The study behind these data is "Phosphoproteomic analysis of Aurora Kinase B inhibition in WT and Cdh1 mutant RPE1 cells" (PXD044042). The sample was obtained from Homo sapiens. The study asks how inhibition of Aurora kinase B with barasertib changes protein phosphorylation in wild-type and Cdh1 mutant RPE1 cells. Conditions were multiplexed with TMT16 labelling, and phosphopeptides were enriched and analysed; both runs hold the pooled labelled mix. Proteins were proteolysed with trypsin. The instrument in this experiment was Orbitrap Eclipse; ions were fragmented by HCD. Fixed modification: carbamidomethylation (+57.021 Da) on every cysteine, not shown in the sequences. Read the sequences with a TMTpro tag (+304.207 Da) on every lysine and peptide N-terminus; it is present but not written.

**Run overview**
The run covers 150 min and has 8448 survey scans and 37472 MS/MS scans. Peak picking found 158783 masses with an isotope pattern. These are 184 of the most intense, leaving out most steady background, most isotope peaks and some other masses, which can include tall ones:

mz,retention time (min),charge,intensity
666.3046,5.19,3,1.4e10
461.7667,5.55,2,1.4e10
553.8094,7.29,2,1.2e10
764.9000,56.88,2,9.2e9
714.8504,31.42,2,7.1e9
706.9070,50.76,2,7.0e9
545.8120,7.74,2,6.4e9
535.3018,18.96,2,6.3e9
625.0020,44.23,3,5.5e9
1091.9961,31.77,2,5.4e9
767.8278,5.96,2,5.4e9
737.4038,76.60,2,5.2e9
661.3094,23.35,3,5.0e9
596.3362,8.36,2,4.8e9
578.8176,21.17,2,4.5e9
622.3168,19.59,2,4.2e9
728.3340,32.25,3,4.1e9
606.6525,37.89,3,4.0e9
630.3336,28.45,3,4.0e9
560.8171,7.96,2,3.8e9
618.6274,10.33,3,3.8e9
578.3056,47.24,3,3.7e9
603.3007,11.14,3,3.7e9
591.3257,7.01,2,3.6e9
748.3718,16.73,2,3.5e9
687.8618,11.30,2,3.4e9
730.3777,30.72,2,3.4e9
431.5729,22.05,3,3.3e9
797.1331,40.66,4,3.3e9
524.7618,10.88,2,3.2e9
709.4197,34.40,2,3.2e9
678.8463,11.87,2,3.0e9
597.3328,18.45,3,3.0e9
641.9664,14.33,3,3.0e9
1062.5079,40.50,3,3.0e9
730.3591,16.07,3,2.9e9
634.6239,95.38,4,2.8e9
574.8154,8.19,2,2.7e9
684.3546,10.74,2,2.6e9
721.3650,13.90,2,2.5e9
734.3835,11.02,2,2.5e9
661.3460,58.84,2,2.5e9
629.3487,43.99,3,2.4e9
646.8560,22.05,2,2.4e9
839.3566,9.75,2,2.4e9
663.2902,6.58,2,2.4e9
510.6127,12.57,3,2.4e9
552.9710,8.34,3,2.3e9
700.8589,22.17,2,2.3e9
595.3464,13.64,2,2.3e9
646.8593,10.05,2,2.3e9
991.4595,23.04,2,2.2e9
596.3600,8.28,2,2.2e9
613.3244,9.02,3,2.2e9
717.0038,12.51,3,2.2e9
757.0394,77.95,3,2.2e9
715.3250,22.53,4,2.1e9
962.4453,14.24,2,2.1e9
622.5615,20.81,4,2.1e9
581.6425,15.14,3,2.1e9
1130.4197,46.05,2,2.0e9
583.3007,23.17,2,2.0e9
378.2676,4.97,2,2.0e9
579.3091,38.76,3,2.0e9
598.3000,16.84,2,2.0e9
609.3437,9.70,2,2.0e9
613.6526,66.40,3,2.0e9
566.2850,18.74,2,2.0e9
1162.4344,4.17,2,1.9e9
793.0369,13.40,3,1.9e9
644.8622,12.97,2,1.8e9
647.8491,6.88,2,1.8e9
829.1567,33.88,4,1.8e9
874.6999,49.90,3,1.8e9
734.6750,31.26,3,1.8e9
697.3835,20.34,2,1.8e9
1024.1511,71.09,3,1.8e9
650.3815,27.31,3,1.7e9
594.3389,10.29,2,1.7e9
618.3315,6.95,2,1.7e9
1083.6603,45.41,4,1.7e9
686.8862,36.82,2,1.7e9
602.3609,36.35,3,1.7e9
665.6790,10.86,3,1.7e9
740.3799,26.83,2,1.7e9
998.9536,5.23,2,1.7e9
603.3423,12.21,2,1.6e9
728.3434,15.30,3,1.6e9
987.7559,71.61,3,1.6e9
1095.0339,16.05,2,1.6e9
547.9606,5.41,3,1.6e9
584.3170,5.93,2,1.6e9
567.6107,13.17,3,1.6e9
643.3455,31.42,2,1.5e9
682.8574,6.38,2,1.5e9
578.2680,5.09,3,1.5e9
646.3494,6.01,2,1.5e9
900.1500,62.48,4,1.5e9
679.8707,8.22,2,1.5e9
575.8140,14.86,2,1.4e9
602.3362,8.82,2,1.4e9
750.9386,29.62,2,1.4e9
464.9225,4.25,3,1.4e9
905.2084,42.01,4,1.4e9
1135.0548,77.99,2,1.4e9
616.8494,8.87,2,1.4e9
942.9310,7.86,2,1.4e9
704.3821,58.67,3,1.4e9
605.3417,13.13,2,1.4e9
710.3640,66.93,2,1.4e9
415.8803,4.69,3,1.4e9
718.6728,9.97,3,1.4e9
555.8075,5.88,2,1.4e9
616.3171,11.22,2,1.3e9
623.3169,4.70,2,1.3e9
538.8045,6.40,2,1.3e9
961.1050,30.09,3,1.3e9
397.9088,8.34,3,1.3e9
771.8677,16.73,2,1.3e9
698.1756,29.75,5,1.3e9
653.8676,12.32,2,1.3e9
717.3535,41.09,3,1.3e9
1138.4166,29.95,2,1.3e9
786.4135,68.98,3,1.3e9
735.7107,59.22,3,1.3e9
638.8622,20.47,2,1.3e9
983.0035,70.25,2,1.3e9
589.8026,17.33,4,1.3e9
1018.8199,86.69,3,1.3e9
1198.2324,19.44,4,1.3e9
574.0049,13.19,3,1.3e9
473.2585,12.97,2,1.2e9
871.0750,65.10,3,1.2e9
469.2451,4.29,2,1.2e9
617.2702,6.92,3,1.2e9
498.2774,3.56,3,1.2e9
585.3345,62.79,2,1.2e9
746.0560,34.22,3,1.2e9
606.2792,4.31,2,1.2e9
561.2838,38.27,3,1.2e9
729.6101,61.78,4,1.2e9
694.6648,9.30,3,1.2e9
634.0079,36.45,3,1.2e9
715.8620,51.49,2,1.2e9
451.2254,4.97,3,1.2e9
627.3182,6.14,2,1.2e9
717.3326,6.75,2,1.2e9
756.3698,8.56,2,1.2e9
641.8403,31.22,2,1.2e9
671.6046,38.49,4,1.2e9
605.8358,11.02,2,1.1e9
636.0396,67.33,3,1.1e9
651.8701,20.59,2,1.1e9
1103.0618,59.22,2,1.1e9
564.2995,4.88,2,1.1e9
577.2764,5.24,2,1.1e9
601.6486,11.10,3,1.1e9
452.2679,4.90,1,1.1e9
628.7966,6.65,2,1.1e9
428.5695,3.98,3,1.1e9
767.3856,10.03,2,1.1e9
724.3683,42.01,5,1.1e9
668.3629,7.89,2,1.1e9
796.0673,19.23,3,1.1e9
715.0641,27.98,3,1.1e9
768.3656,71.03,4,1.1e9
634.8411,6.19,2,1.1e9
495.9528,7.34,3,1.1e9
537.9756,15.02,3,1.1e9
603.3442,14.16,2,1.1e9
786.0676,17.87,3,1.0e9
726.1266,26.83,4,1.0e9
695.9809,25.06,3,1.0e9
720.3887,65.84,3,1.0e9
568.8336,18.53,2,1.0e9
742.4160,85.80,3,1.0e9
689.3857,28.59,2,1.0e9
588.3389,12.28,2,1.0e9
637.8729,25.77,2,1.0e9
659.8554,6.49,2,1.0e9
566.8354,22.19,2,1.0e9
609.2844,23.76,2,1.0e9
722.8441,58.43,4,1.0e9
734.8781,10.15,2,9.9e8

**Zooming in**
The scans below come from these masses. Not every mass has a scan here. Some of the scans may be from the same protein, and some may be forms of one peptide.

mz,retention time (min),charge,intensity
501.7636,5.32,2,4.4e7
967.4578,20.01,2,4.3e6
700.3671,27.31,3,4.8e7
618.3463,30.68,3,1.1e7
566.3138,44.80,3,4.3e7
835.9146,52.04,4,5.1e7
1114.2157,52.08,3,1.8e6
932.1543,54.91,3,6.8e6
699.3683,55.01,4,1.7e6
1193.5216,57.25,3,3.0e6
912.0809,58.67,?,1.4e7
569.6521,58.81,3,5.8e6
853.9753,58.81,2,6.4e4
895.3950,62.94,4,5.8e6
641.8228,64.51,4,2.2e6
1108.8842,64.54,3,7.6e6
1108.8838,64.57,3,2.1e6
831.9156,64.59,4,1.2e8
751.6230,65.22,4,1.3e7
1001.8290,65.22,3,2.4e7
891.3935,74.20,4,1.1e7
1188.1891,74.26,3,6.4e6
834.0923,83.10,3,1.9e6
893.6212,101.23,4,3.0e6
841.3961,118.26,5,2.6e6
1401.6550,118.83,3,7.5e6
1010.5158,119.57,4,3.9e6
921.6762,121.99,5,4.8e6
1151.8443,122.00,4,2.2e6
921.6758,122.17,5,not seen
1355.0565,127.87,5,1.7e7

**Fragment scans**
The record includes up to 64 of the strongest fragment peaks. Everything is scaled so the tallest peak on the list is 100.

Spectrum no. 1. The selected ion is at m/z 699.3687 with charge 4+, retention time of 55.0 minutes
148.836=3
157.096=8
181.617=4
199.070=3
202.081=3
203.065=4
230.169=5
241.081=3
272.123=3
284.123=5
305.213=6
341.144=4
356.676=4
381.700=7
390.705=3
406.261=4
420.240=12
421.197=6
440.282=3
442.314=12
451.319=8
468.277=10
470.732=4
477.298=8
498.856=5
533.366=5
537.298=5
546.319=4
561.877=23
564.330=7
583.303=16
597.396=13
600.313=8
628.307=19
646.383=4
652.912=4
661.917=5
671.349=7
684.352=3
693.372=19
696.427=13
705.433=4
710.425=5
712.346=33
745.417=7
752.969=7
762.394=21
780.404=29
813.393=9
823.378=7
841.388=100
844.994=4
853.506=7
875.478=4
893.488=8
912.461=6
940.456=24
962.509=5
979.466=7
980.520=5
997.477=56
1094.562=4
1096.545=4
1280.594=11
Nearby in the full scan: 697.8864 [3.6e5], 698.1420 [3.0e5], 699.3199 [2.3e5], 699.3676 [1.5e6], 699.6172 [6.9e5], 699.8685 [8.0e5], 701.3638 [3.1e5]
What each peak is: 451.319 [y(1) +K], 442.314 [y(2)++ +K], 498.856 [y(3)++ +I], 646.383 [y(6)++ +AGS(ph)], 406.261 [b(1) +T], 477.298 [b(2) +A], 564.330 [b(3) +S], 693.372 [b(4) +E], 780.404 [b(5) +S], 893.488 [b(6) +I], 980.520 [b(7) +S], 1094.562 [b(8) +N], 533.366 [y(4)-H3PO4++], 561.877 [y(5)-H3PO4++], 597.396 [y(6)-H3PO4++], 661.917 [y(7)-H3PO4++], 745.417 [y(8)-H3PO4++], 546.319 [b(3)-H2O], 762.394 [b(5)-H2O], 875.478 [b(6)-H2O], 962.509 [b(7)-H2O], 305.213 [intact tag]
Candidate: TASESISNLS(ph)EAGS(ph)IKK (98%)
From: CAP-Gly domain-containing linker protein 1 (CLIP1, P30622)

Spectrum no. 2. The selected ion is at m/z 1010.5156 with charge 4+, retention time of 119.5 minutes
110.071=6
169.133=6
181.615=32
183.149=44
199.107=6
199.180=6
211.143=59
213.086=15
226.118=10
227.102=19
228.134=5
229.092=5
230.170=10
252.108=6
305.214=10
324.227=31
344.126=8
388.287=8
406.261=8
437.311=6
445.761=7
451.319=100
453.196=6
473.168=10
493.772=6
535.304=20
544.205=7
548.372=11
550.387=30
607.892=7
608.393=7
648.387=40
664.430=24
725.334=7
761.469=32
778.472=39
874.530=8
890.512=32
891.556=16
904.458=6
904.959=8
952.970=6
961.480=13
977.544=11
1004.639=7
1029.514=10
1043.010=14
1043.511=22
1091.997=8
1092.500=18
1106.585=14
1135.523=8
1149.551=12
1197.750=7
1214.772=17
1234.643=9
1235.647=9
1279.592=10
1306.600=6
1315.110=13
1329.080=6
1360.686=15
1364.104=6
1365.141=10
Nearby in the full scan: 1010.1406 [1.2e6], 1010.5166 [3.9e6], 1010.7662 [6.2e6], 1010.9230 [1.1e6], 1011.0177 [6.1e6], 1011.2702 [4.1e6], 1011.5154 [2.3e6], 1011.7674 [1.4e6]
What each peak is: 451.319 [y(1) +K], 550.387 [y(2) +V], 664.430 [y(3) +N], 778.472 [y(4) +N], 891.556 [y(5) +L], 1004.639 [y(6) +L], 1214.772 [y(8) +PL], 607.892 [y(8)++], 406.261 [b(1) +T], 535.304 [b(2) +E], 648.387 [b(3) +L], 761.469 [b(4) +L], 890.512 [b(5) +E], 977.544 [b(6) +S], 1106.585 [b(7) +E], 1234.643 [b(8) +Q], 1091.997 [b(16)++], 874.530 [y(5)-NH3], 1197.750 [y(8)-NH3], 1360.686 [b(10)-H3PO4], 904.458 [b(14)-H3PO4++], 961.480 [b(15)-H3PO4++], 1043.010 [b(16)-H3PO4++], 183.149 [internal PL-CO], 211.143 [internal PL], 213.086 [internal PD], 228.134 [internal LN], 229.092 [internal NN], 252.108 [internal HN], 324.227 [internal PLL], 344.126 [internal PDM], 437.311 [internal PLLL], 473.168 [internal PDME], 544.205 [internal PDMEA], 725.334 [internal PNVHNY], 110.071 [immonium H], 305.214 [intact tag], 608.393 [y(8)++ iso1], 904.959 [b(14)-H3PO4++ iso1], 1043.511 [b(16)-H3PO4++ iso1], 1092.500 [b(16)++ iso1], 1235.647 [b(8) iso1]
Candidate: TELLESEQGS(ph)PNVHNYPDMEAVPLLLNNVK (99%)
From: Krueppel-like factor 12 (KLF12, Q9Y4X4)

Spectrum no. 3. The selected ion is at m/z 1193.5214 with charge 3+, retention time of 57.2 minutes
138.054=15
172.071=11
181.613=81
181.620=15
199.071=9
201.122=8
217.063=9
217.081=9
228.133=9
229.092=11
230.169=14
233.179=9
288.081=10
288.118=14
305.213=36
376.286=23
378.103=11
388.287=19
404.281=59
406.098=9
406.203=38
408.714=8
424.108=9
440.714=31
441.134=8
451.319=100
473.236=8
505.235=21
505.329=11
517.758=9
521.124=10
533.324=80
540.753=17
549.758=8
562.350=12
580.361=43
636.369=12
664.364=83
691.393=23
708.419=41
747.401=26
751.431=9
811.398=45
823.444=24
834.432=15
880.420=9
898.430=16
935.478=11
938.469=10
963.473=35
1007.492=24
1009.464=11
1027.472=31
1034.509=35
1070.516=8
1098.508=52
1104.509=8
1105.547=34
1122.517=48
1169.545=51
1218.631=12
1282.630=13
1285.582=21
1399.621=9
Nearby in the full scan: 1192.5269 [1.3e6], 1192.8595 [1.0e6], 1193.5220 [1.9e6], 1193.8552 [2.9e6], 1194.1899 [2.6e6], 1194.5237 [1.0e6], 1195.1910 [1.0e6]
What each peak is: 451.319 [y(1) +K], 580.361 [y(2) +E], 708.419 [y(3) +Q], 823.444 [y(4) +D], 938.469 [y(5) +D], 404.281 [b(1) +V], 533.324 [b(2) +E], 664.364 [b(3) +M], 811.398 [b(4) +M(ox)], 898.430 [b(5) +S], 1027.472 [b(6) +E], 1098.508 [b(7) +A], 1169.545 [b(8) +A], 1282.630 [b(9) +L], 562.350 [y(2)-H2O], 691.393 [y(3)-NH3], 1007.492 [y(6)-H3PO4], 1122.517 [y(7)-H3PO4], 1285.582 [y(8)-H3PO4], 1399.621 [y(9)-H3PO4], 747.401 [b(4)-CH4SO], 834.432 [b(5)-CH4SO], 880.420 [b(5)-H2O], 963.473 [b(6)-CH4SO], 1009.464 [b(6)-H2O], 1034.509 [b(7)-CH4SO], 1105.547 [b(8)-CH4SO], 1218.631 [b(9)-CH4SO], 376.286 [a(1)], 505.329 [a(2)], 636.369 [a(3)], 1070.516 [a(7)], 172.071 [internal NG], 199.071 [internal SE-H2O], 217.081 [internal SE], 228.133 [internal LN], 229.092 [internal NN], 288.081 [internal GDD], 288.118 [internal SEA], 505.235 [internal LNNY], 305.213 [intact tag]
Candidate: VEMM(ox)SEAALNGNGDDLNNYDS(ph)DDQEK (99%)
From: CAP-Gly domain-containing linker protein 1 (CLIP1, P30622)

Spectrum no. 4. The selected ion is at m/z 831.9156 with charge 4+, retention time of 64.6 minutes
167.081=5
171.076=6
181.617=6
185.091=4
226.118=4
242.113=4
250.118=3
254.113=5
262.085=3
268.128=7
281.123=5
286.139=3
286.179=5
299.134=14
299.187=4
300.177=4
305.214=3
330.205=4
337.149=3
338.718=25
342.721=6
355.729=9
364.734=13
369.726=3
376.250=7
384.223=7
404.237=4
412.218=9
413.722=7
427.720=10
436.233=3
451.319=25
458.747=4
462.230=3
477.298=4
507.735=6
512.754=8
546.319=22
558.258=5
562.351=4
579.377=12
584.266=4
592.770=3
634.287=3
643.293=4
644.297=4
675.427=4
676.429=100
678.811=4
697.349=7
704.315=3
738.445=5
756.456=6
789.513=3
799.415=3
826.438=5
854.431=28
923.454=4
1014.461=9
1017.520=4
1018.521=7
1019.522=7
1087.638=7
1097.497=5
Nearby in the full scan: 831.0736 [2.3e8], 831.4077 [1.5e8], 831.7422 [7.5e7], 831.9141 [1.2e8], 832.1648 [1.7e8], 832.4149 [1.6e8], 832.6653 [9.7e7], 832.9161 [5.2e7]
What each peak is: 451.319 [y(1) +K], 579.377 [y(2) +Q], 676.429 [y(3) +P], 338.718 [y(3)++], 789.513 [y(4) +I], 1087.638 [y(7) +PSN], 376.250 [b(1) +A], 477.298 [b(2) +T], 644.297 [b(3) +S(ph)], 854.431 [b(5) +PL], 1014.461 [b(6) +C], 562.351 [y(2)-NH3], 330.205 [y(3)-NH3++], 546.319 [b(3)-H3PO4], 756.456 [b(5)-H3PO4], 1097.497 [b(7)-H2O], 826.438 [a(5)], 167.081 [internal SP-H2O], 185.091 [internal SP], 226.118 [internal PQ], 262.085 [internal CT], 268.128 [internal PST-H2O], 281.123 [internal PSN-H2O], 286.139 [internal PST], 299.134 [internal PSN], 412.218 [internal PSNI], 584.266 [internal PSTPSN], 305.214 [intact tag]
Candidate: ATS(ph)PLCTSTASMVSSSPSTPSNIPQK (90%)
From: CAP-Gly domain-containing linker protein 1 (CLIP1, P30622)

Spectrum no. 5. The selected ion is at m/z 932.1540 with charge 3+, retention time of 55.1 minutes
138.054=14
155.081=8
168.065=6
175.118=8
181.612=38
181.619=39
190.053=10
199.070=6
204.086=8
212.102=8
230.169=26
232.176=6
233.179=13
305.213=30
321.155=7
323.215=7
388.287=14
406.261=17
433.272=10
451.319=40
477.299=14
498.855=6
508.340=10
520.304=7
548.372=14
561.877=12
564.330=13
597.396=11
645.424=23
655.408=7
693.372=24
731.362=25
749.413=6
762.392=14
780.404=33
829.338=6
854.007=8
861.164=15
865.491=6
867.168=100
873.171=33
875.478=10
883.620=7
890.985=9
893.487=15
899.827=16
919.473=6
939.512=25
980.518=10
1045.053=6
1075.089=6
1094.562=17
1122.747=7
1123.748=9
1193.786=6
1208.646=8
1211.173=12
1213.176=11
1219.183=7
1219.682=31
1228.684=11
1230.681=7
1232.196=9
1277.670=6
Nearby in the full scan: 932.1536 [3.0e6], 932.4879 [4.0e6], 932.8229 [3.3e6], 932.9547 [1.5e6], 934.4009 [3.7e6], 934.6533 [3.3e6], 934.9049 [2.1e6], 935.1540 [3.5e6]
The same neutral mass as scan 1, at another charge and at about the same time. The peaks in common include scan 1's b(3), b(4), b(5), b(6), b(7), b(8), y(1) and y(3)++.
What each peak is: 451.319 [y(1) +K], 883.620 [y(2) +K], 498.855 [y(3)++ +I], 406.261 [b(1) +T], 477.299 [b(2) +A], 564.330 [b(3) +S], 693.372 [b(4) +E], 780.404 [b(5) +S], 893.487 [b(6) +I], 980.518 [b(7) +S], 1094.562 [b(8) +N], 1122.747 [y(5)-H3PO4], 561.877 [y(5)-H3PO4++], 1193.786 [y(6)-H3PO4], 597.396 [y(6)-H3PO4++], 762.392 [b(5)-H2O], 875.478 [b(6)-H2O], 865.491 [a(6)], 305.213 [intact tag], 1123.748 [y(5)-H3PO4 iso1]
Candidate: TASESISNLS(ph)EAGS(ph)IKK (99%)
From: CAP-Gly domain-containing linker protein 1 (CLIP1, P30622)

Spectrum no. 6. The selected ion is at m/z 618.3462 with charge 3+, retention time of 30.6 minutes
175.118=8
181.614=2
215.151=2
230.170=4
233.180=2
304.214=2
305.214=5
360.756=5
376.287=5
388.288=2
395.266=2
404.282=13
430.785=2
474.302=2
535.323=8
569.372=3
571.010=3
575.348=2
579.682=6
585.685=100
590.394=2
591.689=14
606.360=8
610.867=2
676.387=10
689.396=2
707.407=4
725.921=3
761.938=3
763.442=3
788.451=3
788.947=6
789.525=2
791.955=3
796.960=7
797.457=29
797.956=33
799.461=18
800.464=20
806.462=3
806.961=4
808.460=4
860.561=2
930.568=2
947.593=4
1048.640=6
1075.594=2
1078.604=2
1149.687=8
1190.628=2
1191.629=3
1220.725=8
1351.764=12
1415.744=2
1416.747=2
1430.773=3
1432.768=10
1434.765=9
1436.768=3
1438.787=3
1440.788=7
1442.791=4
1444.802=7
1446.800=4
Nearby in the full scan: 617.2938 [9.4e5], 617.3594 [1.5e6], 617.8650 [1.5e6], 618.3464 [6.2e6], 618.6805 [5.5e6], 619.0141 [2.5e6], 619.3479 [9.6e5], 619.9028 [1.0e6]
What each peak is: 175.118 [y(1) +R], 304.214 [y(2)++ +K], 360.756 [y(3)++ +L], 404.282 [b(1) +V], 535.323 [b(2) +M], 606.360 [b(3) +A], 707.407 [b(4) +T], 808.460 [b(5) +T], 590.394 [y(2)-NH3], 789.525 [y(4)-H3PO4], 395.266 [y(4)-H3PO4++], 860.561 [y(5)-H3PO4], 430.785 [y(5)-H3PO4++], 947.593 [y(6)-H3PO4], 474.302 [y(6)-H3PO4++], 1048.640 [y(7)-H3PO4], 1149.687 [y(8)-H3PO4], 575.348 [y(8)-H3PO4++], 1220.725 [y(9)-H3PO4], 610.867 [y(9)-H3PO4++], 1351.764 [y(10)-H3PO4], 676.387 [y(10)-H3PO4++], 689.396 [b(4)-H2O], 376.287 [a(1)], 585.685 [prec-H3PO4+++], 305.214 [intact tag]
Candidate: VMATTSAS(ph)LKR (99%)
From: CAP-Gly domain-containing linker protein 1 (CLIP1, P30622)

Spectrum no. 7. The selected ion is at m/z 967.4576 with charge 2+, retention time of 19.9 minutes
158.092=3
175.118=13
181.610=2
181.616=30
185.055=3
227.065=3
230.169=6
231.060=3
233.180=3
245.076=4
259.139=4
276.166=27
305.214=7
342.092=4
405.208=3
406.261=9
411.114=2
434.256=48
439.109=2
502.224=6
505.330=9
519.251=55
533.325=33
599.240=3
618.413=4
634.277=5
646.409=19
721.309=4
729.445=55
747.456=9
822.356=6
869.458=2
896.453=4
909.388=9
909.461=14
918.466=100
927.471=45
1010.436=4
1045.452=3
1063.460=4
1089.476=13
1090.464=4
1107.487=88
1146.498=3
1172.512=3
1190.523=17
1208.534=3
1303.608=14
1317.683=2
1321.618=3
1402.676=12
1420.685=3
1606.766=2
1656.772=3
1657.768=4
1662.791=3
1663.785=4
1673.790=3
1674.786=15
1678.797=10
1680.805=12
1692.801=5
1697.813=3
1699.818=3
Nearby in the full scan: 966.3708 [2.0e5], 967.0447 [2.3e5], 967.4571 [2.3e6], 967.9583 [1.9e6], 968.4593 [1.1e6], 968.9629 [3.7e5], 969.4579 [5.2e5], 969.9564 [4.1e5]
What each peak is: 175.118 [y(1) +R], 276.166 [y(2) +T], 405.208 [y(3) +E], 519.251 [y(4) +N], 634.277 [y(5) +D], 721.309 [y(6) +S], 822.356 [y(7) +T], 909.388 [y(8) +S], 1010.436 [y(9) +T], 1107.487 [y(10) +P], 434.256 [b(1) +E], 533.325 [b(2) +V], 646.409 [b(3) +L], 158.092 [y(1)-NH3], 259.139 [y(2)-NH3], 502.224 [y(4)-NH3], 1089.476 [y(10)-H2O], 1090.464 [y(10)-NH3], 1190.523 [y(11)-H3PO4], 1303.608 [y(12)-H3PO4], 1402.676 [y(13)-H3PO4], 729.445 [b(4)-H3PO4], 1317.683 [b(10)-H3PO4], 406.261 [a(1)], 505.330 [a(2)], 618.413 [a(3)], 918.466 [prec-H3PO4++], 305.214 [intact tag]
Candidate: EVLT(ph)PTSTSDNETR (99%)
From: Ubiquitin carboxyl-terminal hydrolase 34 (USP34, Q70CQ2)

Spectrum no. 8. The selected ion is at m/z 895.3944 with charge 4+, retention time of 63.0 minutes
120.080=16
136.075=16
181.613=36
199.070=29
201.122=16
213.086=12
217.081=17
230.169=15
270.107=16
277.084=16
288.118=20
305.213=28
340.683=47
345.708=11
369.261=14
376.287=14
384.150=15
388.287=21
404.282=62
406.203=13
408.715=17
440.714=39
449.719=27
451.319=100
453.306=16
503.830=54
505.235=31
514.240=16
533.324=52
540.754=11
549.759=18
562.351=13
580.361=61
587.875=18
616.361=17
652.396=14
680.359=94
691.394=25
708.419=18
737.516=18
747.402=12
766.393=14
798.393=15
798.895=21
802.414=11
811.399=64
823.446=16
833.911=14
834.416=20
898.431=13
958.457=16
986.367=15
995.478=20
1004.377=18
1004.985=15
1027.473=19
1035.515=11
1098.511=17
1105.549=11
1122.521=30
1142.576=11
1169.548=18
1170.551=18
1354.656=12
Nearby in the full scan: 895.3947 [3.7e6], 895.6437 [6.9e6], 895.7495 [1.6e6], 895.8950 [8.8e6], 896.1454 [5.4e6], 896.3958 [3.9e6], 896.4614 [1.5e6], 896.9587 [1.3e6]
The same neutral mass as scan 3, in a different charge state, but 6 min later. A modification may sit on another residue here, which would move the fragments between the two sites. Recurring here: scan 3's b(5), b(6), b(7), b(8), y(1), y(2), y(3) and y(4).
What each peak is: 451.319 [y(1) +K], 580.361 [y(2) +E], 708.419 [y(3) +Q], 823.446 [y(4) +D], 404.282 [b(1) +V], 533.324 [b(2) +E], 680.359 [b(3) +M(ox)], 811.399 [b(4) +M], 898.431 [b(5) +S], 1027.473 [b(6) +E], 1098.511 [b(7) +A], 1169.548 [b(8) +A], 562.351 [y(2)-H2O], 691.394 [y(3)-NH3], 345.708 [y(3)-H2O++], 1122.521 [y(7)-H3PO4], 616.361 [b(3)-CH4SO], 747.402 [b(4)-CH4SO], 1105.549 [b(8)-CH4SO], 376.287 [a(1)], 199.070 [internal SE-H2O], 217.081 [internal SE], 270.107 [internal SEA-H2O], 277.084 [internal EM(ox)], 288.118 [internal SEA], 136.075 [immonium Y], 305.213 [intact tag], 1170.551 [b(8) iso1]
Candidate: VEM(ox)MSEAALNGNGDDLNNYDS(ph)DDQEK (95%)
From: CAP-Gly domain-containing linker protein 1 (CLIP1, P30622)

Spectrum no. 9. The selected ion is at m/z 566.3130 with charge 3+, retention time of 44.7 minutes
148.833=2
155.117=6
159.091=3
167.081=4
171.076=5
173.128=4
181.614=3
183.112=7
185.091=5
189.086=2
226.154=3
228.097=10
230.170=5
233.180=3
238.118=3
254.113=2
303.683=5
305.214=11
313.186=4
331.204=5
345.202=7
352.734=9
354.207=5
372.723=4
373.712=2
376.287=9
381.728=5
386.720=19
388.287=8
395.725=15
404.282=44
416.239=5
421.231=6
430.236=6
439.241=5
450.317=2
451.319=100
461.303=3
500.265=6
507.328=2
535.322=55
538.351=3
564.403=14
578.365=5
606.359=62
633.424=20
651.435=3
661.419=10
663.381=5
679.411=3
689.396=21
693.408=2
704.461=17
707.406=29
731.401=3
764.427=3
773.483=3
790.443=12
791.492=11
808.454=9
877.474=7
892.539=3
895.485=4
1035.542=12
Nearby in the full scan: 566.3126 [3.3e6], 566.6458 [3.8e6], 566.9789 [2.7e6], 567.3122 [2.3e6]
Against scan 6, the neutral mass is about 156.10 Da lighter. The peaks in common include scan 6's b(1), b(2), b(3), b(4) and b(5).
What each peak is: 451.319 [y(1) +K], 564.403 [y(2) +L], 731.401 [y(3) +S(ph)], 404.282 [b(1) +V], 535.322 [b(2) +M], 606.359 [b(3) +A], 707.406 [b(4) +T], 808.454 [b(5) +T], 895.485 [b(6) +S], 633.424 [y(3)-H3PO4], 704.461 [y(4)-H3PO4], 352.734 [y(4)-H3PO4++], 791.492 [y(5)-H3PO4], 892.539 [y(6)-H3PO4], 689.396 [b(4)-H2O], 790.443 [b(5)-H2O], 877.474 [b(6)-H2O], 1035.542 [b(8)-H3PO4], 376.287 [a(1)], 507.328 [a(2)], 578.365 [a(3)], 679.411 [a(4)], 171.076 [internal TS-H2O], 189.086 [internal TS], 305.214 [intact tag]
Candidate: VMATTSAS(ph)LK (99%)
From: CAP-Gly domain-containing linker protein 1 (CLIP1, P30622)

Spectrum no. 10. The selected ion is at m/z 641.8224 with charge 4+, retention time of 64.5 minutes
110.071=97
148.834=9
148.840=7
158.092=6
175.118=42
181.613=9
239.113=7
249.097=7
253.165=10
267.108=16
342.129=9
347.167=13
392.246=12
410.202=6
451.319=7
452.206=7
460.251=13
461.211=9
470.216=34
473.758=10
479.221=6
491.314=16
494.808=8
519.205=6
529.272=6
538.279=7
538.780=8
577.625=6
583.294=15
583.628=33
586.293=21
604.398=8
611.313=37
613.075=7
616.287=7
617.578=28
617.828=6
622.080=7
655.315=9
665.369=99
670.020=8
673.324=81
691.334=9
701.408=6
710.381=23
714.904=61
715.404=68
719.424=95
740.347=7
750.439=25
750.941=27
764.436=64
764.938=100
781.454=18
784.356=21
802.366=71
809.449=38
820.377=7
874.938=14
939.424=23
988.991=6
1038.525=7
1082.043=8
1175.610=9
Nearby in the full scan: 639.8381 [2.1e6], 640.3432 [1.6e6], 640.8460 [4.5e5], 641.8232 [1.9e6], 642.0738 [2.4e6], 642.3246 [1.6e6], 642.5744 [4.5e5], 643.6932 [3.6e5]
What each peak is: 175.118 [y(1) +R], 347.167 [y(3) +GD], 460.251 [y(4) +L], 519.205 [y(9)++], 392.246 [b(1) +S], 491.314 [b(2) +V], 604.398 [b(3) +I], 719.424 [b(4) +D], 494.808 [b(6)++ +LR], 665.369 [b(9)++ +PED], 714.904 [b(10)++ +V], 764.436 [b(11)++ +V], 158.092 [y(1)-NH3], 529.272 [y(5)-H3PO4], 586.293 [y(6)-H3PO4], 673.324 [y(7)-H3PO4], 802.366 [y(8)-H3PO4], 939.424 [y(9)-H3PO4], 470.216 [y(9)-H3PO4++], 701.408 [b(4)-H2O], 239.113 [internal HE-CO], 249.097 [internal HE-H2O], 267.108 [internal HE], 342.129 [internal PED], 110.071 [immonium H], 715.404 [b(10)++ iso1], 764.938 [b(11)++ iso1]
Candidate: SVIDLRPEDVVHESGS(ph)LGDR (98%)
From: Synaptotagmin-like protein 4 (SYTL4, Q96C24)

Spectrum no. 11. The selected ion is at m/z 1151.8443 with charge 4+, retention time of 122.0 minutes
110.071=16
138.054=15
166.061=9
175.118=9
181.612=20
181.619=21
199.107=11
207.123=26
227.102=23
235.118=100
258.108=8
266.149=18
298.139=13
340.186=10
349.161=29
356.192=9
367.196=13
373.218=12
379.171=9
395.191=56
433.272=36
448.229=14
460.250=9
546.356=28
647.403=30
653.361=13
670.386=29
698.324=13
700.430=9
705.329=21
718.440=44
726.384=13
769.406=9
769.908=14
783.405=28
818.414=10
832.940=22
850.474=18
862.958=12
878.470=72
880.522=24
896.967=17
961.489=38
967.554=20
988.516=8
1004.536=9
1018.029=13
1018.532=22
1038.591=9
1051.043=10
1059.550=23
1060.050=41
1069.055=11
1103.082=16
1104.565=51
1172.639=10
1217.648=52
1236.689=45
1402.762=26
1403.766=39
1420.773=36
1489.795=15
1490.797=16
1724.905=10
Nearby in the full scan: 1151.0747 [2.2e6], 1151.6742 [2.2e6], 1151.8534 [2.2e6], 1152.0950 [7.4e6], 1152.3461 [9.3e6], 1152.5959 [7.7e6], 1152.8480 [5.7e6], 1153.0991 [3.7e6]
What each peak is: 175.118 [y(1) +R], 373.218 [y(3) +PT], 460.250 [y(4) +S], 670.386 [y(6) +PL], 880.522 [y(8) +PL], 967.554 [y(9) +S], 1038.591 [y(10) +A], 1236.689 [y(12) +PT], 1420.773 [y(14) +PS], 433.272 [b(1) +Q], 546.356 [b(2) +L], 647.403 [b(3) +T], 718.440 [b(4) +A], 878.470 [b(5) +C], 1104.565 [b(7) +PE], 1217.648 [b(8) +L], 726.384 [b(10)++ +PH], 783.405 [b(11)++ +N], 832.940 [b(12)++ +V], 896.967 [b(13)++ +Q], 961.489 [b(14)++ +E], 1018.029 [b(15)++ +I], 1103.082 [b(17)++ +LG], 356.192 [y(3)-NH3], 653.361 [y(6)-NH3], 1402.762 [y(14)-H2O], 1489.795 [y(15)-H3PO4], 1059.550 [y(21)-H3PO4++], 700.430 [b(4)-H2O], 850.474 [a(5)], 199.107 [internal PT], 207.123 [internal PH-CO], 227.102 [internal PE], 235.118 [internal PH], 258.108 [internal QE], 266.149 [internal APP], 298.139 [internal PAE], 340.186 [internal PEL], 349.161 [internal PHN], 395.191 [internal PPAE], 448.229 [internal PHNV], 705.329 [internal PHNVQE], 110.071 [immonium H], 1018.532 [b(15)++ iso1], 1060.050 [y(21)-H3PO4++ iso1], 1403.766 [y(14)-H2O iso1], 1490.797 [y(15)-H3PO4 iso1]
Candidate: QLTACPELPHNVQEILGLAPPAEPHS(ph)PSPTASPLPLSPTR (95%)
From: TBC1 domain family member 17 (TBC1D17, Q9HA65)

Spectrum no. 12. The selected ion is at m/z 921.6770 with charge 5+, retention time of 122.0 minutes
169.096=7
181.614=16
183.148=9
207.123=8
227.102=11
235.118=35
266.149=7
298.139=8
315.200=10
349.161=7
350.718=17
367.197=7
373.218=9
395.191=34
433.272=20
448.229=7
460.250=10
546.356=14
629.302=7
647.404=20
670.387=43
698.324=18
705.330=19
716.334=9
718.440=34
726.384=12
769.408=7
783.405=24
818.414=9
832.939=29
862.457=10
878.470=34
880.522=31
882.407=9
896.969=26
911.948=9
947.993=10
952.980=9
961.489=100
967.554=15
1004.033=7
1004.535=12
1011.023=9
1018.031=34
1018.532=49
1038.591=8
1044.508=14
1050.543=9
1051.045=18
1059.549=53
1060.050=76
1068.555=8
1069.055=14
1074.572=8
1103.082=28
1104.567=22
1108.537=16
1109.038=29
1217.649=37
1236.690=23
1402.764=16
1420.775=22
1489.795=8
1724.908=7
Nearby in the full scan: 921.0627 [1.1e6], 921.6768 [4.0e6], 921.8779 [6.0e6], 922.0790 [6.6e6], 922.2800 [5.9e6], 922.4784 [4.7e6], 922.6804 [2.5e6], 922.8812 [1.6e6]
The same neutral mass as scan 11, at another charge and at about the same time. Recurring here: scan 11's y(3), y(4), y(6), y(8), y(9), y(10), y(12) and y(14).
What each peak is: 373.218 [y(3) +PTR], 460.250 [y(4) +S], 670.387 [y(6) +PL], 880.522 [y(8) +PL], 967.554 [y(9) +S], 1038.591 [y(10) +A], 1236.690 [y(12) +PT], 1420.775 [y(14) +PS], 1108.537 [y(21)++], 433.272 [b(1) +Q], 546.356 [b(2) +L], 647.404 [b(3) +T], 718.440 [b(4) +A], 878.470 [b(5) +C], 1104.567 [b(7) +PE], 1217.649 [b(8) +L], 726.384 [b(10)++ +PH], 783.405 [b(11)++ +N], 832.939 [b(12)++ +V], 896.969 [b(13)++ +Q], 961.489 [b(14)++ +E], 1018.031 [b(15)++ +I], 1074.572 [b(16)++ +L], 1103.082 [b(17)++ +G], 1402.764 [y(14)-H2O], 1489.795 [y(15)-H3PO4], 862.457 [y(17)-H3PO4++], 1011.023 [y(20)-H3PO4++], 1059.549 [y(21)-H3PO4++], 952.980 [b(14)-NH3++], 169.096 [internal AP], 207.123 [internal PH-CO], 227.102 [internal PE], 235.118 [internal PH], 266.149 [internal APP], 298.139 [internal PAE], 349.161 [internal PHN], 395.191 [internal PPAE], 448.229 [internal PHNV], 629.302 [internal PPAEPH], 705.330 [internal PHNVQE], 1018.532 [b(15)++ iso1], 1060.050 [y(21)-H3PO4++ iso1], 1109.038 [y(21)++ iso1]
Candidate: QLTACPELPHNVQEILGLAPPAEPHS(ph)PSPTASPLPLSPTR (70%); else QLTACPELPHNVQEILGLAPPAEPHSPS(ph)PTASPLPLSPTR (25%)
Localization is not certain.
From: TBC1 domain family member 17 (TBC1D17, Q9HA65)

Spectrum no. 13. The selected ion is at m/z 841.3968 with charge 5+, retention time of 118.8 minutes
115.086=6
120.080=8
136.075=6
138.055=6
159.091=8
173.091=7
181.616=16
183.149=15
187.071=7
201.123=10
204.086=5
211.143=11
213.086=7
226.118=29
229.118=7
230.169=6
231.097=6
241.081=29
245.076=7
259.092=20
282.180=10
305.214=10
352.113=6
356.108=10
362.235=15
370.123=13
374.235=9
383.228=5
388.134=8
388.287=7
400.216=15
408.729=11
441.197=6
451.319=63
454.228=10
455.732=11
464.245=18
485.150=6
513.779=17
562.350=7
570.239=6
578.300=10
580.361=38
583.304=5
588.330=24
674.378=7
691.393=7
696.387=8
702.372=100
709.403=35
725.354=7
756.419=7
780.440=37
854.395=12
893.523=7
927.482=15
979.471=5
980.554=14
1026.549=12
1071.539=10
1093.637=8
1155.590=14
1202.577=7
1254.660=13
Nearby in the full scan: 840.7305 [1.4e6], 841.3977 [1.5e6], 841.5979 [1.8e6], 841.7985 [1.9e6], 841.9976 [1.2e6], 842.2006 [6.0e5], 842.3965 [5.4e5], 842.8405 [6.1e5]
What each peak is: 451.319 [y(1) +K], 580.361 [y(2) +E], 709.403 [y(3) +E], 780.440 [y(4) +A], 893.523 [y(5) +L], 980.554 [y(6) +S], 1093.637 [y(7) +L], 362.235 [b(1) +G], 588.330 [b(3) +PE], 702.372 [b(4) +N], 927.482 [b(6) +PQ], 1026.549 [b(7) +V], 1155.590 [b(8) +E], 1254.660 [b(9) +V], 562.350 [y(2)-H2O], 691.393 [y(3)-H2O], 674.378 [a(4)], 187.071 [internal EG], 201.123 [internal LS], 226.118 [internal PQ], 229.118 [internal VE], 231.097 [internal EE-CO], 241.081 [internal EE-H2O], 245.076 [internal ED], 259.092 [internal EE], 370.123 [internal EEE-H2O], 388.134 [internal EEE], 454.228 [internal PQVE], 305.214 [intact tag]
Candidate: GPENPQVEVLS(ph)EEEGEEEEEEEDILSLAEEK (90%)
From: Ubiquitin carboxyl-terminal hydrolase 34 (USP34, Q70CQ2)

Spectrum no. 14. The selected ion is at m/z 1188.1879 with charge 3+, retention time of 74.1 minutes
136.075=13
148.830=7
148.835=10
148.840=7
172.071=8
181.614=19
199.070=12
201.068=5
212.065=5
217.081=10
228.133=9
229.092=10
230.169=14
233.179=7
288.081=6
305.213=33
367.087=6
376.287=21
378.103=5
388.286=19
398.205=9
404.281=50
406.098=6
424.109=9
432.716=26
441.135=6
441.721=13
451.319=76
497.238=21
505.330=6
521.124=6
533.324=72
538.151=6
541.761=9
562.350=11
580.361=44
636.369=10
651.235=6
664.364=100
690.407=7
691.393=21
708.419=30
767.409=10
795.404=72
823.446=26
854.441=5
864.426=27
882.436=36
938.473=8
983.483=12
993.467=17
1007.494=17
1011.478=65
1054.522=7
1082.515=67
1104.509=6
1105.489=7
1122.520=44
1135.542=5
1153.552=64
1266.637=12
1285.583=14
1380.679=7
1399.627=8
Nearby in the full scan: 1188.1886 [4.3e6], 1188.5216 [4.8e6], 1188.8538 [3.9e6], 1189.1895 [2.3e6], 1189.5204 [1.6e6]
Against scan 3, the neutral mass is about 16.00 Da lighter. Shared peaks include scan 3's b(1), b(2), b(3), y(1), y(2), y(3), y(4) and y(5). Shifted by that mass: that scan's b(4) to 795.404, b(5) to 882.436, b(6) to 1011.478, b(7) to 1082.515, b(8) to 1153.552.
What each peak is: 451.319 [y(1) +K], 580.361 [y(2) +E], 708.419 [y(3) +Q], 823.446 [y(4) +D], 938.473 [y(5) +D], 404.281 [b(1) +V], 533.324 [b(2) +E], 664.364 [b(3) +M], 795.404 [b(4) +M], 882.436 [b(5) +S], 1011.478 [b(6) +E], 1082.515 [b(7) +A], 1153.552 [b(8) +A], 1266.637 [b(9) +L], 1380.679 [b(10) +N], 562.350 [y(2)-H2O], 690.407 [y(3)-H2O], 691.393 [y(3)-NH3], 1007.494 [y(6)-H3PO4], 1122.520 [y(7)-H3PO4], 1285.583 [y(8)-H3PO4], 1399.627 [y(9)-H3PO4], 864.426 [b(5)-H2O], 993.467 [b(6)-H2O], 1135.542 [b(8)-H2O], 376.287 [a(1)], 505.330 [a(2)], 636.369 [a(3)], 767.409 [a(4)], 854.441 [a(5)], 983.483 [a(6)], 1054.522 [a(7)], 172.071 [internal NG], 199.070 [internal SE-H2O], 217.081 [internal SE], 228.133 [internal LN], 229.092 [internal NN], 288.081 [internal GDD], 136.075 [immonium Y], 305.213 [intact tag]
Candidate: VEMMSEAALNGNGDDLNNYDS(ph)DDQEK (99%)
From: CAP-Gly domain-containing linker protein 1 (CLIP1, P30622)

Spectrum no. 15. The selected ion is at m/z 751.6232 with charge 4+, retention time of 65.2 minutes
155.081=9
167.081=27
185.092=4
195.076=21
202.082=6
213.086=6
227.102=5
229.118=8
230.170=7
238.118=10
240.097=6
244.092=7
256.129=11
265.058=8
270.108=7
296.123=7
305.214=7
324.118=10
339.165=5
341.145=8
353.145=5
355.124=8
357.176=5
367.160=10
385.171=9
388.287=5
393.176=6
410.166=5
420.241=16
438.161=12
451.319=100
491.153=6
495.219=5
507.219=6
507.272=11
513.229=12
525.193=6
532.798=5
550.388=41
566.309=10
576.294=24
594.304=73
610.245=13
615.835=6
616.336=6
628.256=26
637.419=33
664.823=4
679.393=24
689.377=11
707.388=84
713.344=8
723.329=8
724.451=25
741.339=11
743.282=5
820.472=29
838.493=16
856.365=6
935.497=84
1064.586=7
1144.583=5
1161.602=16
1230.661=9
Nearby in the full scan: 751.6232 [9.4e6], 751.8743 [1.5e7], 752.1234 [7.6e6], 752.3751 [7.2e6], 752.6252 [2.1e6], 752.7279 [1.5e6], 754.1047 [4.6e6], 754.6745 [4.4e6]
What each peak is: 451.319 [y(1) +K], 550.388 [y(2) +V], 637.419 [y(3) +S], 724.451 [y(4) +S], 838.493 [y(5) +N], 1064.586 [y(7) +PE], 532.798 [y(7)++], 664.823 [y(9)++ +PS(ph)], 420.241 [b(1) +D], 507.272 [b(2) +S], 594.304 [b(3) +S], 707.388 [b(4) +I], 820.472 [b(5) +I], 935.497 [b(6) +D], 1230.661 [y(9)-H3PO4], 615.835 [y(9)-H3PO4++], 576.294 [b(3)-H2O], 689.377 [b(4)-H2O], 566.309 [a(3)], 679.393 [a(4)], 155.081 [internal PG], 185.092 [internal DP-CO], 202.082 [internal NS], 213.086 [internal DP], 227.102 [internal PE], 229.118 [internal ID], 238.118 [internal PGT-H2O], 244.092 [internal QD], 256.129 [internal PGT], 265.058 [internal PS(ph)], 270.108 [internal DPG], 341.145 [internal PEN], 357.176 [internal QDL], 385.171 [internal PGTE], 491.153 [internal PS(ph)PE], 513.229 [internal PGTEQ], 628.256 [internal PGTEQD], 305.214 [intact tag], 616.336 [y(9)-H3PO4++ iso1]
Candidate: DSSIIDPGTEQDLPS(ph)PENSSVK (99%)
From: Ubiquitin carboxyl-terminal hydrolase 34 (USP34, Q70CQ2)

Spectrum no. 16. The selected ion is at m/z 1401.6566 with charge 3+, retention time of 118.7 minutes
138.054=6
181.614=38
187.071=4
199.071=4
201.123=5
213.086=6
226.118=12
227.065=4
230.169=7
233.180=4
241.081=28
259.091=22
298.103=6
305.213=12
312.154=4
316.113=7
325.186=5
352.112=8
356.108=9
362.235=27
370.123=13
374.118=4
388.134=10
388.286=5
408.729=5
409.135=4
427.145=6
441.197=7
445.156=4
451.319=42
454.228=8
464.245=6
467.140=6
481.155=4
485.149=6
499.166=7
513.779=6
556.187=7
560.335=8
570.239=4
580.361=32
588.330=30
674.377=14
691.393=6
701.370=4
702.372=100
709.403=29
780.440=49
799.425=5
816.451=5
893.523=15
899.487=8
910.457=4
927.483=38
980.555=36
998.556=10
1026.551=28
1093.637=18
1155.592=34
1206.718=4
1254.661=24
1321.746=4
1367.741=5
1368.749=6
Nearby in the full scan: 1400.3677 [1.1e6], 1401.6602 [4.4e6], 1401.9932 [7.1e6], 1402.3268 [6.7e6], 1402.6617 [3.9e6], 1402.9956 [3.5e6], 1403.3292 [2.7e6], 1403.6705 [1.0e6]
The same neutral mass as scan 13, at another charge and at about the same time. Shared peaks include scan 13's b(9), y(1), y(2), y(3), y(4), y(5), y(6) and y(7).
What each peak is: 451.319 [y(1) +K], 580.361 [y(2) +E], 709.403 [y(3) +E], 780.440 [y(4) +A], 893.523 [y(5) +L], 980.555 [y(6) +S], 1093.637 [y(7) +L], 1206.718 [y(8) +I], 1321.746 [y(9) +D], 362.235 [b(1) +G], 588.330 [b(3) +PE], 702.372 [b(4) +N], 799.425 [b(5) +P], 927.483 [b(6) +Q], 1026.551 [b(7) +V], 1155.592 [b(8) +E], 1254.661 [b(9) +V], 1367.741 [b(10) +L], 691.393 [y(3)-H2O], 910.457 [b(6)-NH3], 560.335 [a(3)], 674.377 [a(4)], 899.487 [a(6)], 998.556 [a(7)], 187.071 [internal EG], 201.123 [internal LS], 226.118 [internal PQ], 241.081 [internal EE-H2O], 259.091 [internal EE], 298.103 [internal EEG-H2O], 316.113 [internal EEG], 325.186 [internal PQV], 356.108 [internal EED-H2O], 370.123 [internal EEE-H2O], 374.118 [internal EED], 388.134 [internal EEE], 445.156 [internal EEEG], 454.228 [internal PQVE], 305.213 [intact tag], 1368.749 [b(10) iso1]
Candidate: GPENPQVEVLS(ph)EEEGEEEEEEEDILSLAEEK (99%)
From: Ubiquitin carboxyl-terminal hydrolase 34 (USP34, Q70CQ2)

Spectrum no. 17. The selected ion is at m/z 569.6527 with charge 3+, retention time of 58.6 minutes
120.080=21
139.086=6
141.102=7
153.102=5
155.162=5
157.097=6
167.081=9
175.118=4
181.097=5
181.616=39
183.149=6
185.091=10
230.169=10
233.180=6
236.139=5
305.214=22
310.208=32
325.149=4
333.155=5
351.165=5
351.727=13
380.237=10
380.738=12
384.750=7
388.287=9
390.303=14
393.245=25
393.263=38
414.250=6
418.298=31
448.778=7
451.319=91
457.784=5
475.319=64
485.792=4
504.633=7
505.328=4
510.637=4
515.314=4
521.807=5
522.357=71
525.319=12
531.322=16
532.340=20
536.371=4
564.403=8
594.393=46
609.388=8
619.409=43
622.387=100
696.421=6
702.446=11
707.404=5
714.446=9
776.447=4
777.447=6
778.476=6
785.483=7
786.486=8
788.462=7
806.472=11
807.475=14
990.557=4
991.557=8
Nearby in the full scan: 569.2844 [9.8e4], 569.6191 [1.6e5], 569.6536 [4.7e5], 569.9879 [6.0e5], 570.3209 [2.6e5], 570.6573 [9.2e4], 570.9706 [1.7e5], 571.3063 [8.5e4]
What each peak is: 451.319 [y(1) +K], 522.357 [y(2) +A], 619.409 [y(3) +P], 310.208 [y(3)++], 418.298 [b(1) +I], 475.319 [b(2) +G], 622.387 [b(3) +F], 806.472 [b(5) +PS], 505.328 [y(2)-NH3], 702.446 [y(4)-H3PO4], 351.727 [y(4)-H3PO4++], 788.462 [b(5)-H2O], 990.557 [b(7)-H3PO4], 390.303 [a(1)], 594.393 [a(3)], 778.476 [a(5)], 157.097 [internal PS-CO], 167.081 [internal PS-H2O], 185.091 [internal PS], 120.080 [immonium F], 305.214 [intact tag]
Candidate: IGFPSTT(ph)PAK (95%)
From: CAP-Gly domain-containing linker protein 1 (CLIP1, P30622)

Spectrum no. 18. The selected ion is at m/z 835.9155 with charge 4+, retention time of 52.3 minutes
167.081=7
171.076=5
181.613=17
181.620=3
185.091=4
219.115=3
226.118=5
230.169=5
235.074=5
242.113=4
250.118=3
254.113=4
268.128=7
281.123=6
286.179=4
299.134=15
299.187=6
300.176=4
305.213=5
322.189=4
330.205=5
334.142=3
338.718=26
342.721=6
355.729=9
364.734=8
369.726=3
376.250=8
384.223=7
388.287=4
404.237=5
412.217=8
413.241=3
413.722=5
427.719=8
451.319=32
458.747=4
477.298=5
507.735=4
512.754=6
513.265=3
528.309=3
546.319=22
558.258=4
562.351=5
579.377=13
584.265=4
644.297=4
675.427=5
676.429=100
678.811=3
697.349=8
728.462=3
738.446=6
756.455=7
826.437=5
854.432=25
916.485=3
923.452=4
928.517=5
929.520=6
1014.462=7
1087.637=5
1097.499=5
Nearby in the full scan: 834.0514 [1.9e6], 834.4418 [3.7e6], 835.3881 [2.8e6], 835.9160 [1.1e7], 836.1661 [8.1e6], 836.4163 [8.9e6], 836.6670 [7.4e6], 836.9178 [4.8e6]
Compared with scan 4, the neutral mass is about 16.00 Da heavier. Shared peaks include that scan's b(3), b(5), b(6), y(1), y(2), y(3), y(3)++ and y(7).
What each peak is: 451.319 [y(1) +K], 579.377 [y(2) +Q], 676.429 [y(3) +P], 338.718 [y(3)++], 1087.637 [y(7)], 376.250 [b(1) +A], 477.298 [b(2) +T], 644.297 [b(3) +S(ph)], 854.432 [b(5) +PL], 1014.462 [b(6) +C], 562.351 [y(2)-NH3], 330.205 [y(3)-NH3++], 546.319 [b(3)-H3PO4], 756.455 [b(5)-H3PO4], 916.485 [b(6)-H3PO4], 1097.499 [b(7)-H2O], 826.437 [a(5)], 167.081 [internal SP-H2O], 185.091 [internal SP], 226.118 [internal PQ], 235.074 [internal SM(ox)], 281.123 [internal PSN-H2O], 299.134 [internal PSN], 334.142 [internal SM(ox)V], 412.217 [internal PSNI], 584.265 [internal PSTPSN], 305.213 [intact tag]
Candidate: ATS(ph)PLCTSTASM(ox)VSSSPSTPSNIPQK (90%)
From: CAP-Gly domain-containing linker protein 1 (CLIP1, P30622)

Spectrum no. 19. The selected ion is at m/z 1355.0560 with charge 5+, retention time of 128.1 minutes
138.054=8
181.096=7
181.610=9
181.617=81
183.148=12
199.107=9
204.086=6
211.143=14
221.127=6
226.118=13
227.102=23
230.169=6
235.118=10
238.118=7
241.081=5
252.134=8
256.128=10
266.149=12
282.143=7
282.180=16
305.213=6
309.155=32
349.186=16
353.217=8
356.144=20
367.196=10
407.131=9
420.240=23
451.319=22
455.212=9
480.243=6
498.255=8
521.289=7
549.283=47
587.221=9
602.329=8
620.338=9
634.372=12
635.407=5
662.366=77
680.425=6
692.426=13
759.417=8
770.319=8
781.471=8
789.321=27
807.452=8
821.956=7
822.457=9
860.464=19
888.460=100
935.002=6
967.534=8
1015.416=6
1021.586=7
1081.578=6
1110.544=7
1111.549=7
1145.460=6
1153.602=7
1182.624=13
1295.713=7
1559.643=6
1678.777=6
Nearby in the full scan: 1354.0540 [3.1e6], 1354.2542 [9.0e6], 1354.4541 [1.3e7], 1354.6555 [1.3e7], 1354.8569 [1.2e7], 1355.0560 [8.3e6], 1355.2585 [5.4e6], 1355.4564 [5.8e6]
What each peak is: no assignments
Candidate: unidentified

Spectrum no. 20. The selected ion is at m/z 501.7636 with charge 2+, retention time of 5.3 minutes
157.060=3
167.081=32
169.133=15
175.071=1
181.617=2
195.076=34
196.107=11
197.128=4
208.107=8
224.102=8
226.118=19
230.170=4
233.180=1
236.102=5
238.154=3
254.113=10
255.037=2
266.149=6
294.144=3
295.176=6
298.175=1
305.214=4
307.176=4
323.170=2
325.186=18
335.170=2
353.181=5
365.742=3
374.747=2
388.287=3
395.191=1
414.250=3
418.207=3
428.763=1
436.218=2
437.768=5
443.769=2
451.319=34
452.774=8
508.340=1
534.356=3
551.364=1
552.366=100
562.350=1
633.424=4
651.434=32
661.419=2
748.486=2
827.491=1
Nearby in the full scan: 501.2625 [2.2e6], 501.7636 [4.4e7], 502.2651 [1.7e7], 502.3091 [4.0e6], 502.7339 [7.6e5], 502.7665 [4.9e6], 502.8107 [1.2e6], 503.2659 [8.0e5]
What each peak is: no assignments
Candidate: no peptide assigned

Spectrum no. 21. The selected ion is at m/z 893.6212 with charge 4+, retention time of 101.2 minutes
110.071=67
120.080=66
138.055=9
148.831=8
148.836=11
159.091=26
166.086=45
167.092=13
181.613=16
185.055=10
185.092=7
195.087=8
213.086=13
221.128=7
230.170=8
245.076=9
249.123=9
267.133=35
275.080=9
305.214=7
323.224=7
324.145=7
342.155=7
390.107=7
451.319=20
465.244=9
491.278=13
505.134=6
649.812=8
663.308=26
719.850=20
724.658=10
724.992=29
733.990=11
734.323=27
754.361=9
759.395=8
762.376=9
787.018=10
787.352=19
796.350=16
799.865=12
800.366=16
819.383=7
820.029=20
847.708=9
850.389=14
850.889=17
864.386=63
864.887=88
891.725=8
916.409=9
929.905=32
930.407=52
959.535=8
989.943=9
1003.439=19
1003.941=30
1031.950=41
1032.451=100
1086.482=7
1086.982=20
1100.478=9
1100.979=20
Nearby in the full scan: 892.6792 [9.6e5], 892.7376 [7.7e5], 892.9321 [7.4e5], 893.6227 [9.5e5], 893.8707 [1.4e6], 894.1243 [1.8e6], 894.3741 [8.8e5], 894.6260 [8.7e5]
What each peak is: 166.086 [y(1) +F], 267.133 [y(2) +T], 491.278 [b(2) +GE], 663.308 [b(8)++], 719.850 [b(9)++ +I], 799.865 [b(10)++ +C], 864.386 [b(11)++ +E], 929.905 [b(12)++ +M], 1003.439 [b(13)++ +F], 1031.950 [b(14)++ +G], 1100.478 [b(15)++ +H], 733.990 [b(15)+++], 249.123 [y(2)-H2O], 759.395 [b(4)-NH3], 342.155 [internal FGH], 390.107 [internal CND], 505.134 [internal CNDD], 110.071 [immonium H], 120.080 [immonium F], 159.091 [immonium W], 305.214 [intact tag], 734.323 [b(15)+++ iso1], 800.366 [b(10)++ iso1], 864.887 [b(11)++ iso1], 930.407 [b(12)++ iso1], 1003.941 [b(13)++ iso1], 1032.451 [b(14)++ iso1], 1100.979 [b(15)++ iso1]
Candidate: GEERPYCEICEMFGHWATNCNDDETF (90%)
From: CAP-Gly domain-containing linker protein 1 (CLIP1, P30622)

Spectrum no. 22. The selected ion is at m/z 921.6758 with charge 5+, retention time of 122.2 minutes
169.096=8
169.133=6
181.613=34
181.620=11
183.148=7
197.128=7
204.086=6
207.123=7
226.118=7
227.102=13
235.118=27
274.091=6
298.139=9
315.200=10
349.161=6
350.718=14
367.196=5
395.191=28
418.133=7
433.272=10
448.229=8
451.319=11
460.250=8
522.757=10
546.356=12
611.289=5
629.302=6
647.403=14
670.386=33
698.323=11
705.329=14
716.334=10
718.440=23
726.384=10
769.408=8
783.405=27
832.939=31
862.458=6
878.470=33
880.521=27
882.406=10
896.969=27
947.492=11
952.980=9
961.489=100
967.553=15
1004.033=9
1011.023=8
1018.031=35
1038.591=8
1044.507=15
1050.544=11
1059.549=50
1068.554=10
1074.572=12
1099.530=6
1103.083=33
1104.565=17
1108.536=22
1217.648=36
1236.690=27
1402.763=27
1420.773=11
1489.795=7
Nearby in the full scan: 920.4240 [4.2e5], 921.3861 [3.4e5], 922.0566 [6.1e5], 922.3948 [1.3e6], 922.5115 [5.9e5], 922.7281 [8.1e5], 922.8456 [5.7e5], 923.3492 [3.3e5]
Same neutral mass as scan 11, at another charge and at about the same time. A modification may sit on another residue here, which would move the fragments between the two sites. Shared peaks include scan 11's b(15)++, b(17)++, y(4), y(6), y(8), y(9), y(10) and y(12).
What each peak is: 460.250 [y(4)], 670.386 [y(6) +PL], 880.521 [y(8) +PL], 967.553 [y(9) +S], 1038.591 [y(10) +A], 1236.690 [y(12) +PT], 1108.536 [y(21)++], 433.272 [b(1) +Q], 546.356 [b(2) +L], 647.403 [b(3) +T], 718.440 [b(4) +A], 878.470 [b(5) +C], 1104.565 [b(7) +PE], 1217.648 [b(8) +L], 726.384 [b(10)++ +PH], 783.405 [b(11)++ +N], 832.939 [b(12)++ +V], 896.969 [b(13)++ +Q], 961.489 [b(14)++ +E], 1018.031 [b(15)++ +I], 1074.572 [b(16)++ +L], 1103.083 [b(17)++ +G], 1402.763 [y(14)-H3PO4], 1489.795 [y(15)-H3PO4], 862.458 [y(17)-H3PO4++], 1011.023 [y(20)-H3PO4++], 1059.549 [y(21)-H3PO4++], 1099.530 [y(21)-H2O++], 952.980 [b(14)-NH3++], 169.096 [internal AP], 207.123 [internal PH-CO], 227.102 [internal PE], 235.118 [internal PH], 298.139 [internal PAE], 349.161 [internal PHN], 395.191 [internal PPAE], 448.229 [internal PHNV], 629.302 [internal PPAEPH], 705.329 [internal PHNVQE]
Candidate: QLTACPELPHNVQEILGLAPPAEPHSPS(ph)PTASPLPLSPTR (55%); else QLTACPELPHNVQEILGLAPPAEPHS(ph)PSPTASPLPLSPTR (45%)
Localization is not certain.
From: TBC1 domain family member 17 (TBC1D17, Q9HA65)

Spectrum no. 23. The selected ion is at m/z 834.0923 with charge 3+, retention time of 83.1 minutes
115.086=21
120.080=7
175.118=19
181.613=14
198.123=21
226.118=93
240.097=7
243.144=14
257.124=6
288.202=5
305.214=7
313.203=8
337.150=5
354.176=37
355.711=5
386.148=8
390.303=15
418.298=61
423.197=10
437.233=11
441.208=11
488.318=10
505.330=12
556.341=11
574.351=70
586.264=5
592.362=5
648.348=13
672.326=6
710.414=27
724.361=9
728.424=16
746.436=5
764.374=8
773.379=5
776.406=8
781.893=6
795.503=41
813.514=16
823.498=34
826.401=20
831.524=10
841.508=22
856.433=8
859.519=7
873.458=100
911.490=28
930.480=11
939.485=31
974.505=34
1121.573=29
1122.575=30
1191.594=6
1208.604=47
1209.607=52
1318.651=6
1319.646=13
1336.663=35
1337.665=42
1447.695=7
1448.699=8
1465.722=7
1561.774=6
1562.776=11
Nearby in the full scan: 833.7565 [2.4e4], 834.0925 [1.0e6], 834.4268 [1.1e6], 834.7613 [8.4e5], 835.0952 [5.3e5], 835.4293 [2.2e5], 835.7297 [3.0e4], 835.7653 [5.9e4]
What each peak is: 175.118 [y(1) +R], 288.202 [y(2) +I], 488.318 [y(4) +SL], 648.348 [y(5) +C], 776.406 [y(6) +Q], 873.458 [y(7) +P], 437.233 [y(7)++], 974.505 [y(8) +T], 1121.573 [y(9) +F], 1208.604 [y(10) +S], 1336.663 [y(11) +Q], 1561.774 [y(13) +PQ], 418.298 [b(1) +L], 505.330 [b(2) +S], 672.326 [b(3) +S(ph)], 826.401 [b(5) +PG], 939.485 [b(6) +L], 856.433 [y(7)-NH3], 1318.651 [y(11)-H2O], 1319.646 [y(11)-NH3], 1447.695 [y(12)-NH3], 574.351 [b(3)-H3PO4], 728.424 [b(5)-H3PO4], 841.508 [b(6)-H3PO4], 390.303 [a(1)], 911.490 [a(6)], 198.123 [internal PQ-CO], 226.118 [internal PQ], 257.124 [internal QQ], 354.176 [internal PQQ], 386.148 [internal PQC], 441.208 [internal PQQS], 586.264 [internal PQCSL], 120.080 [immonium F], 305.214 [intact tag], 1122.575 [y(9) iso1], 1209.607 [y(10) iso1], 1337.665 [y(11) iso1], 1448.699 [y(12)-NH3 iso1]
Candidate: LSS(ph)PGLPQQSFTPQCSLIR (99%)
From: Mastermind-like domain-containing protein 1 (MAMLD1, Q13495)

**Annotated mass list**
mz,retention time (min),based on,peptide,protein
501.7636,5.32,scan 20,unknown,-
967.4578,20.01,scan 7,EVLT(ph)PTSTSDNETR,USP34
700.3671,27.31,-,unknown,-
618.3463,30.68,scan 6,VMATTSAS(ph)LKR,CLIP1
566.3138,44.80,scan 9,VMATTSAS(ph)LK,CLIP1
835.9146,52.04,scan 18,ATS(ph)PLCTSTASM(ox)VSSSPSTPSNIPQK,CLIP1
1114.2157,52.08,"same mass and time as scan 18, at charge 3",ATS(ph)PLCTSTASM(ox)VSSSPSTPSNIPQK,CLIP1
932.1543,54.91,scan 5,TASESISNLS(ph)EAGS(ph)IKK,CLIP1
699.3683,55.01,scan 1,TASESISNLS(ph)EAGS(ph)IKK,CLIP1
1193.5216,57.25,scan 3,VEMM(ox)SEAALNGNGDDLNNYDS(ph)DDQEK,CLIP1
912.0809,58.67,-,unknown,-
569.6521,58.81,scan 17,IGFPSTT(ph)PAK,CLIP1
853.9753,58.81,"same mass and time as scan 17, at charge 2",IGFPSTT(ph)PAK,CLIP1
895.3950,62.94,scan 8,VEM(ox)MSEAALNGNGDDLNNYDS(ph)DDQEK,CLIP1
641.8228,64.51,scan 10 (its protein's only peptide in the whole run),SVIDLRPEDVVHESGS(ph)LGDR,SYTL4 (rests on one peptide)
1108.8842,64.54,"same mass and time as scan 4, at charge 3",ATS(ph)PLCTSTASMVSSSPSTPSNIPQK,CLIP1
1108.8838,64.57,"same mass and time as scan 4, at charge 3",ATS(ph)PLCTSTASMVSSSPSTPSNIPQK,CLIP1
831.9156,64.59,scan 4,ATS(ph)PLCTSTASMVSSSPSTPSNIPQK,CLIP1
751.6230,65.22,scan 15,DSSIIDPGTEQDLPS(ph)PENSSVK,USP34
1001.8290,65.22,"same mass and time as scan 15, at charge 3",DSSIIDPGTEQDLPS(ph)PENSSVK,USP34
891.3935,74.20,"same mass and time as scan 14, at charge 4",VEMMSEAALNGNGDDLNNYDS(ph)DDQEK,CLIP1
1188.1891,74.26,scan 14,VEMMSEAALNGNGDDLNNYDS(ph)DDQEK,CLIP1
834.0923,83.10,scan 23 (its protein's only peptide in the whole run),LSS(ph)PGLPQQSFTPQCSLIR,MAMLD1 (rests on one peptide)
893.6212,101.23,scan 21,GEERPYCEICEMFGHWATNCNDDETF,CLIP1
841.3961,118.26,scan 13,GPENPQVEVLS(ph)EEEGEEEEEEEDILSLAEEK,USP34
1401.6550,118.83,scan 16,GPENPQVEVLS(ph)EEEGEEEEEEEDILSLAEEK,USP34
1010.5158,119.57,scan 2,TELLESEQGS(ph)PNVHNYPDMEAVPLLLNNVK,KLF12
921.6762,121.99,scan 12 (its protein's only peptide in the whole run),QLTACPELPHNVQEILGLAPPAEPHS(ph)PSPTASPLPLSPTR (site uncertain),TBC1D17 (rests on one peptide)
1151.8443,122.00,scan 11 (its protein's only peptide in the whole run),QLTACPELPHNVQEILGLAPPAEPHS(ph)PSPTASPLPLSPTR,TBC1D17 (rests on one peptide)
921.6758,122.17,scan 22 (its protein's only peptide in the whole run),QLTACPELPHNVQEILGLAPPAEPHSPS(ph)PTASPLPLSPTR (site uncertain),TBC1D17 (rests on one peptide)
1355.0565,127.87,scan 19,unknown,-

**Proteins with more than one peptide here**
- Scans 1, 3, 4, 5, 6, 8, 9, 14, 17, 18 and 21: 7 peptides of CAP-Gly domain-containing linker protein 1 (CLIP1, P30622). These scans cover residues 145-170, 191-207, 281-290, 299-309, 1344-1369 and 1413-1438 of its 1438 residues.
- Scans 7, 13, 15 and 16: 3 peptides of Ubiquitin carboxyl-terminal hydrolase 34 (USP34, Q70CQ2). These scans cover residues 2478-2508 and 3378-3413 of its 3546 residues.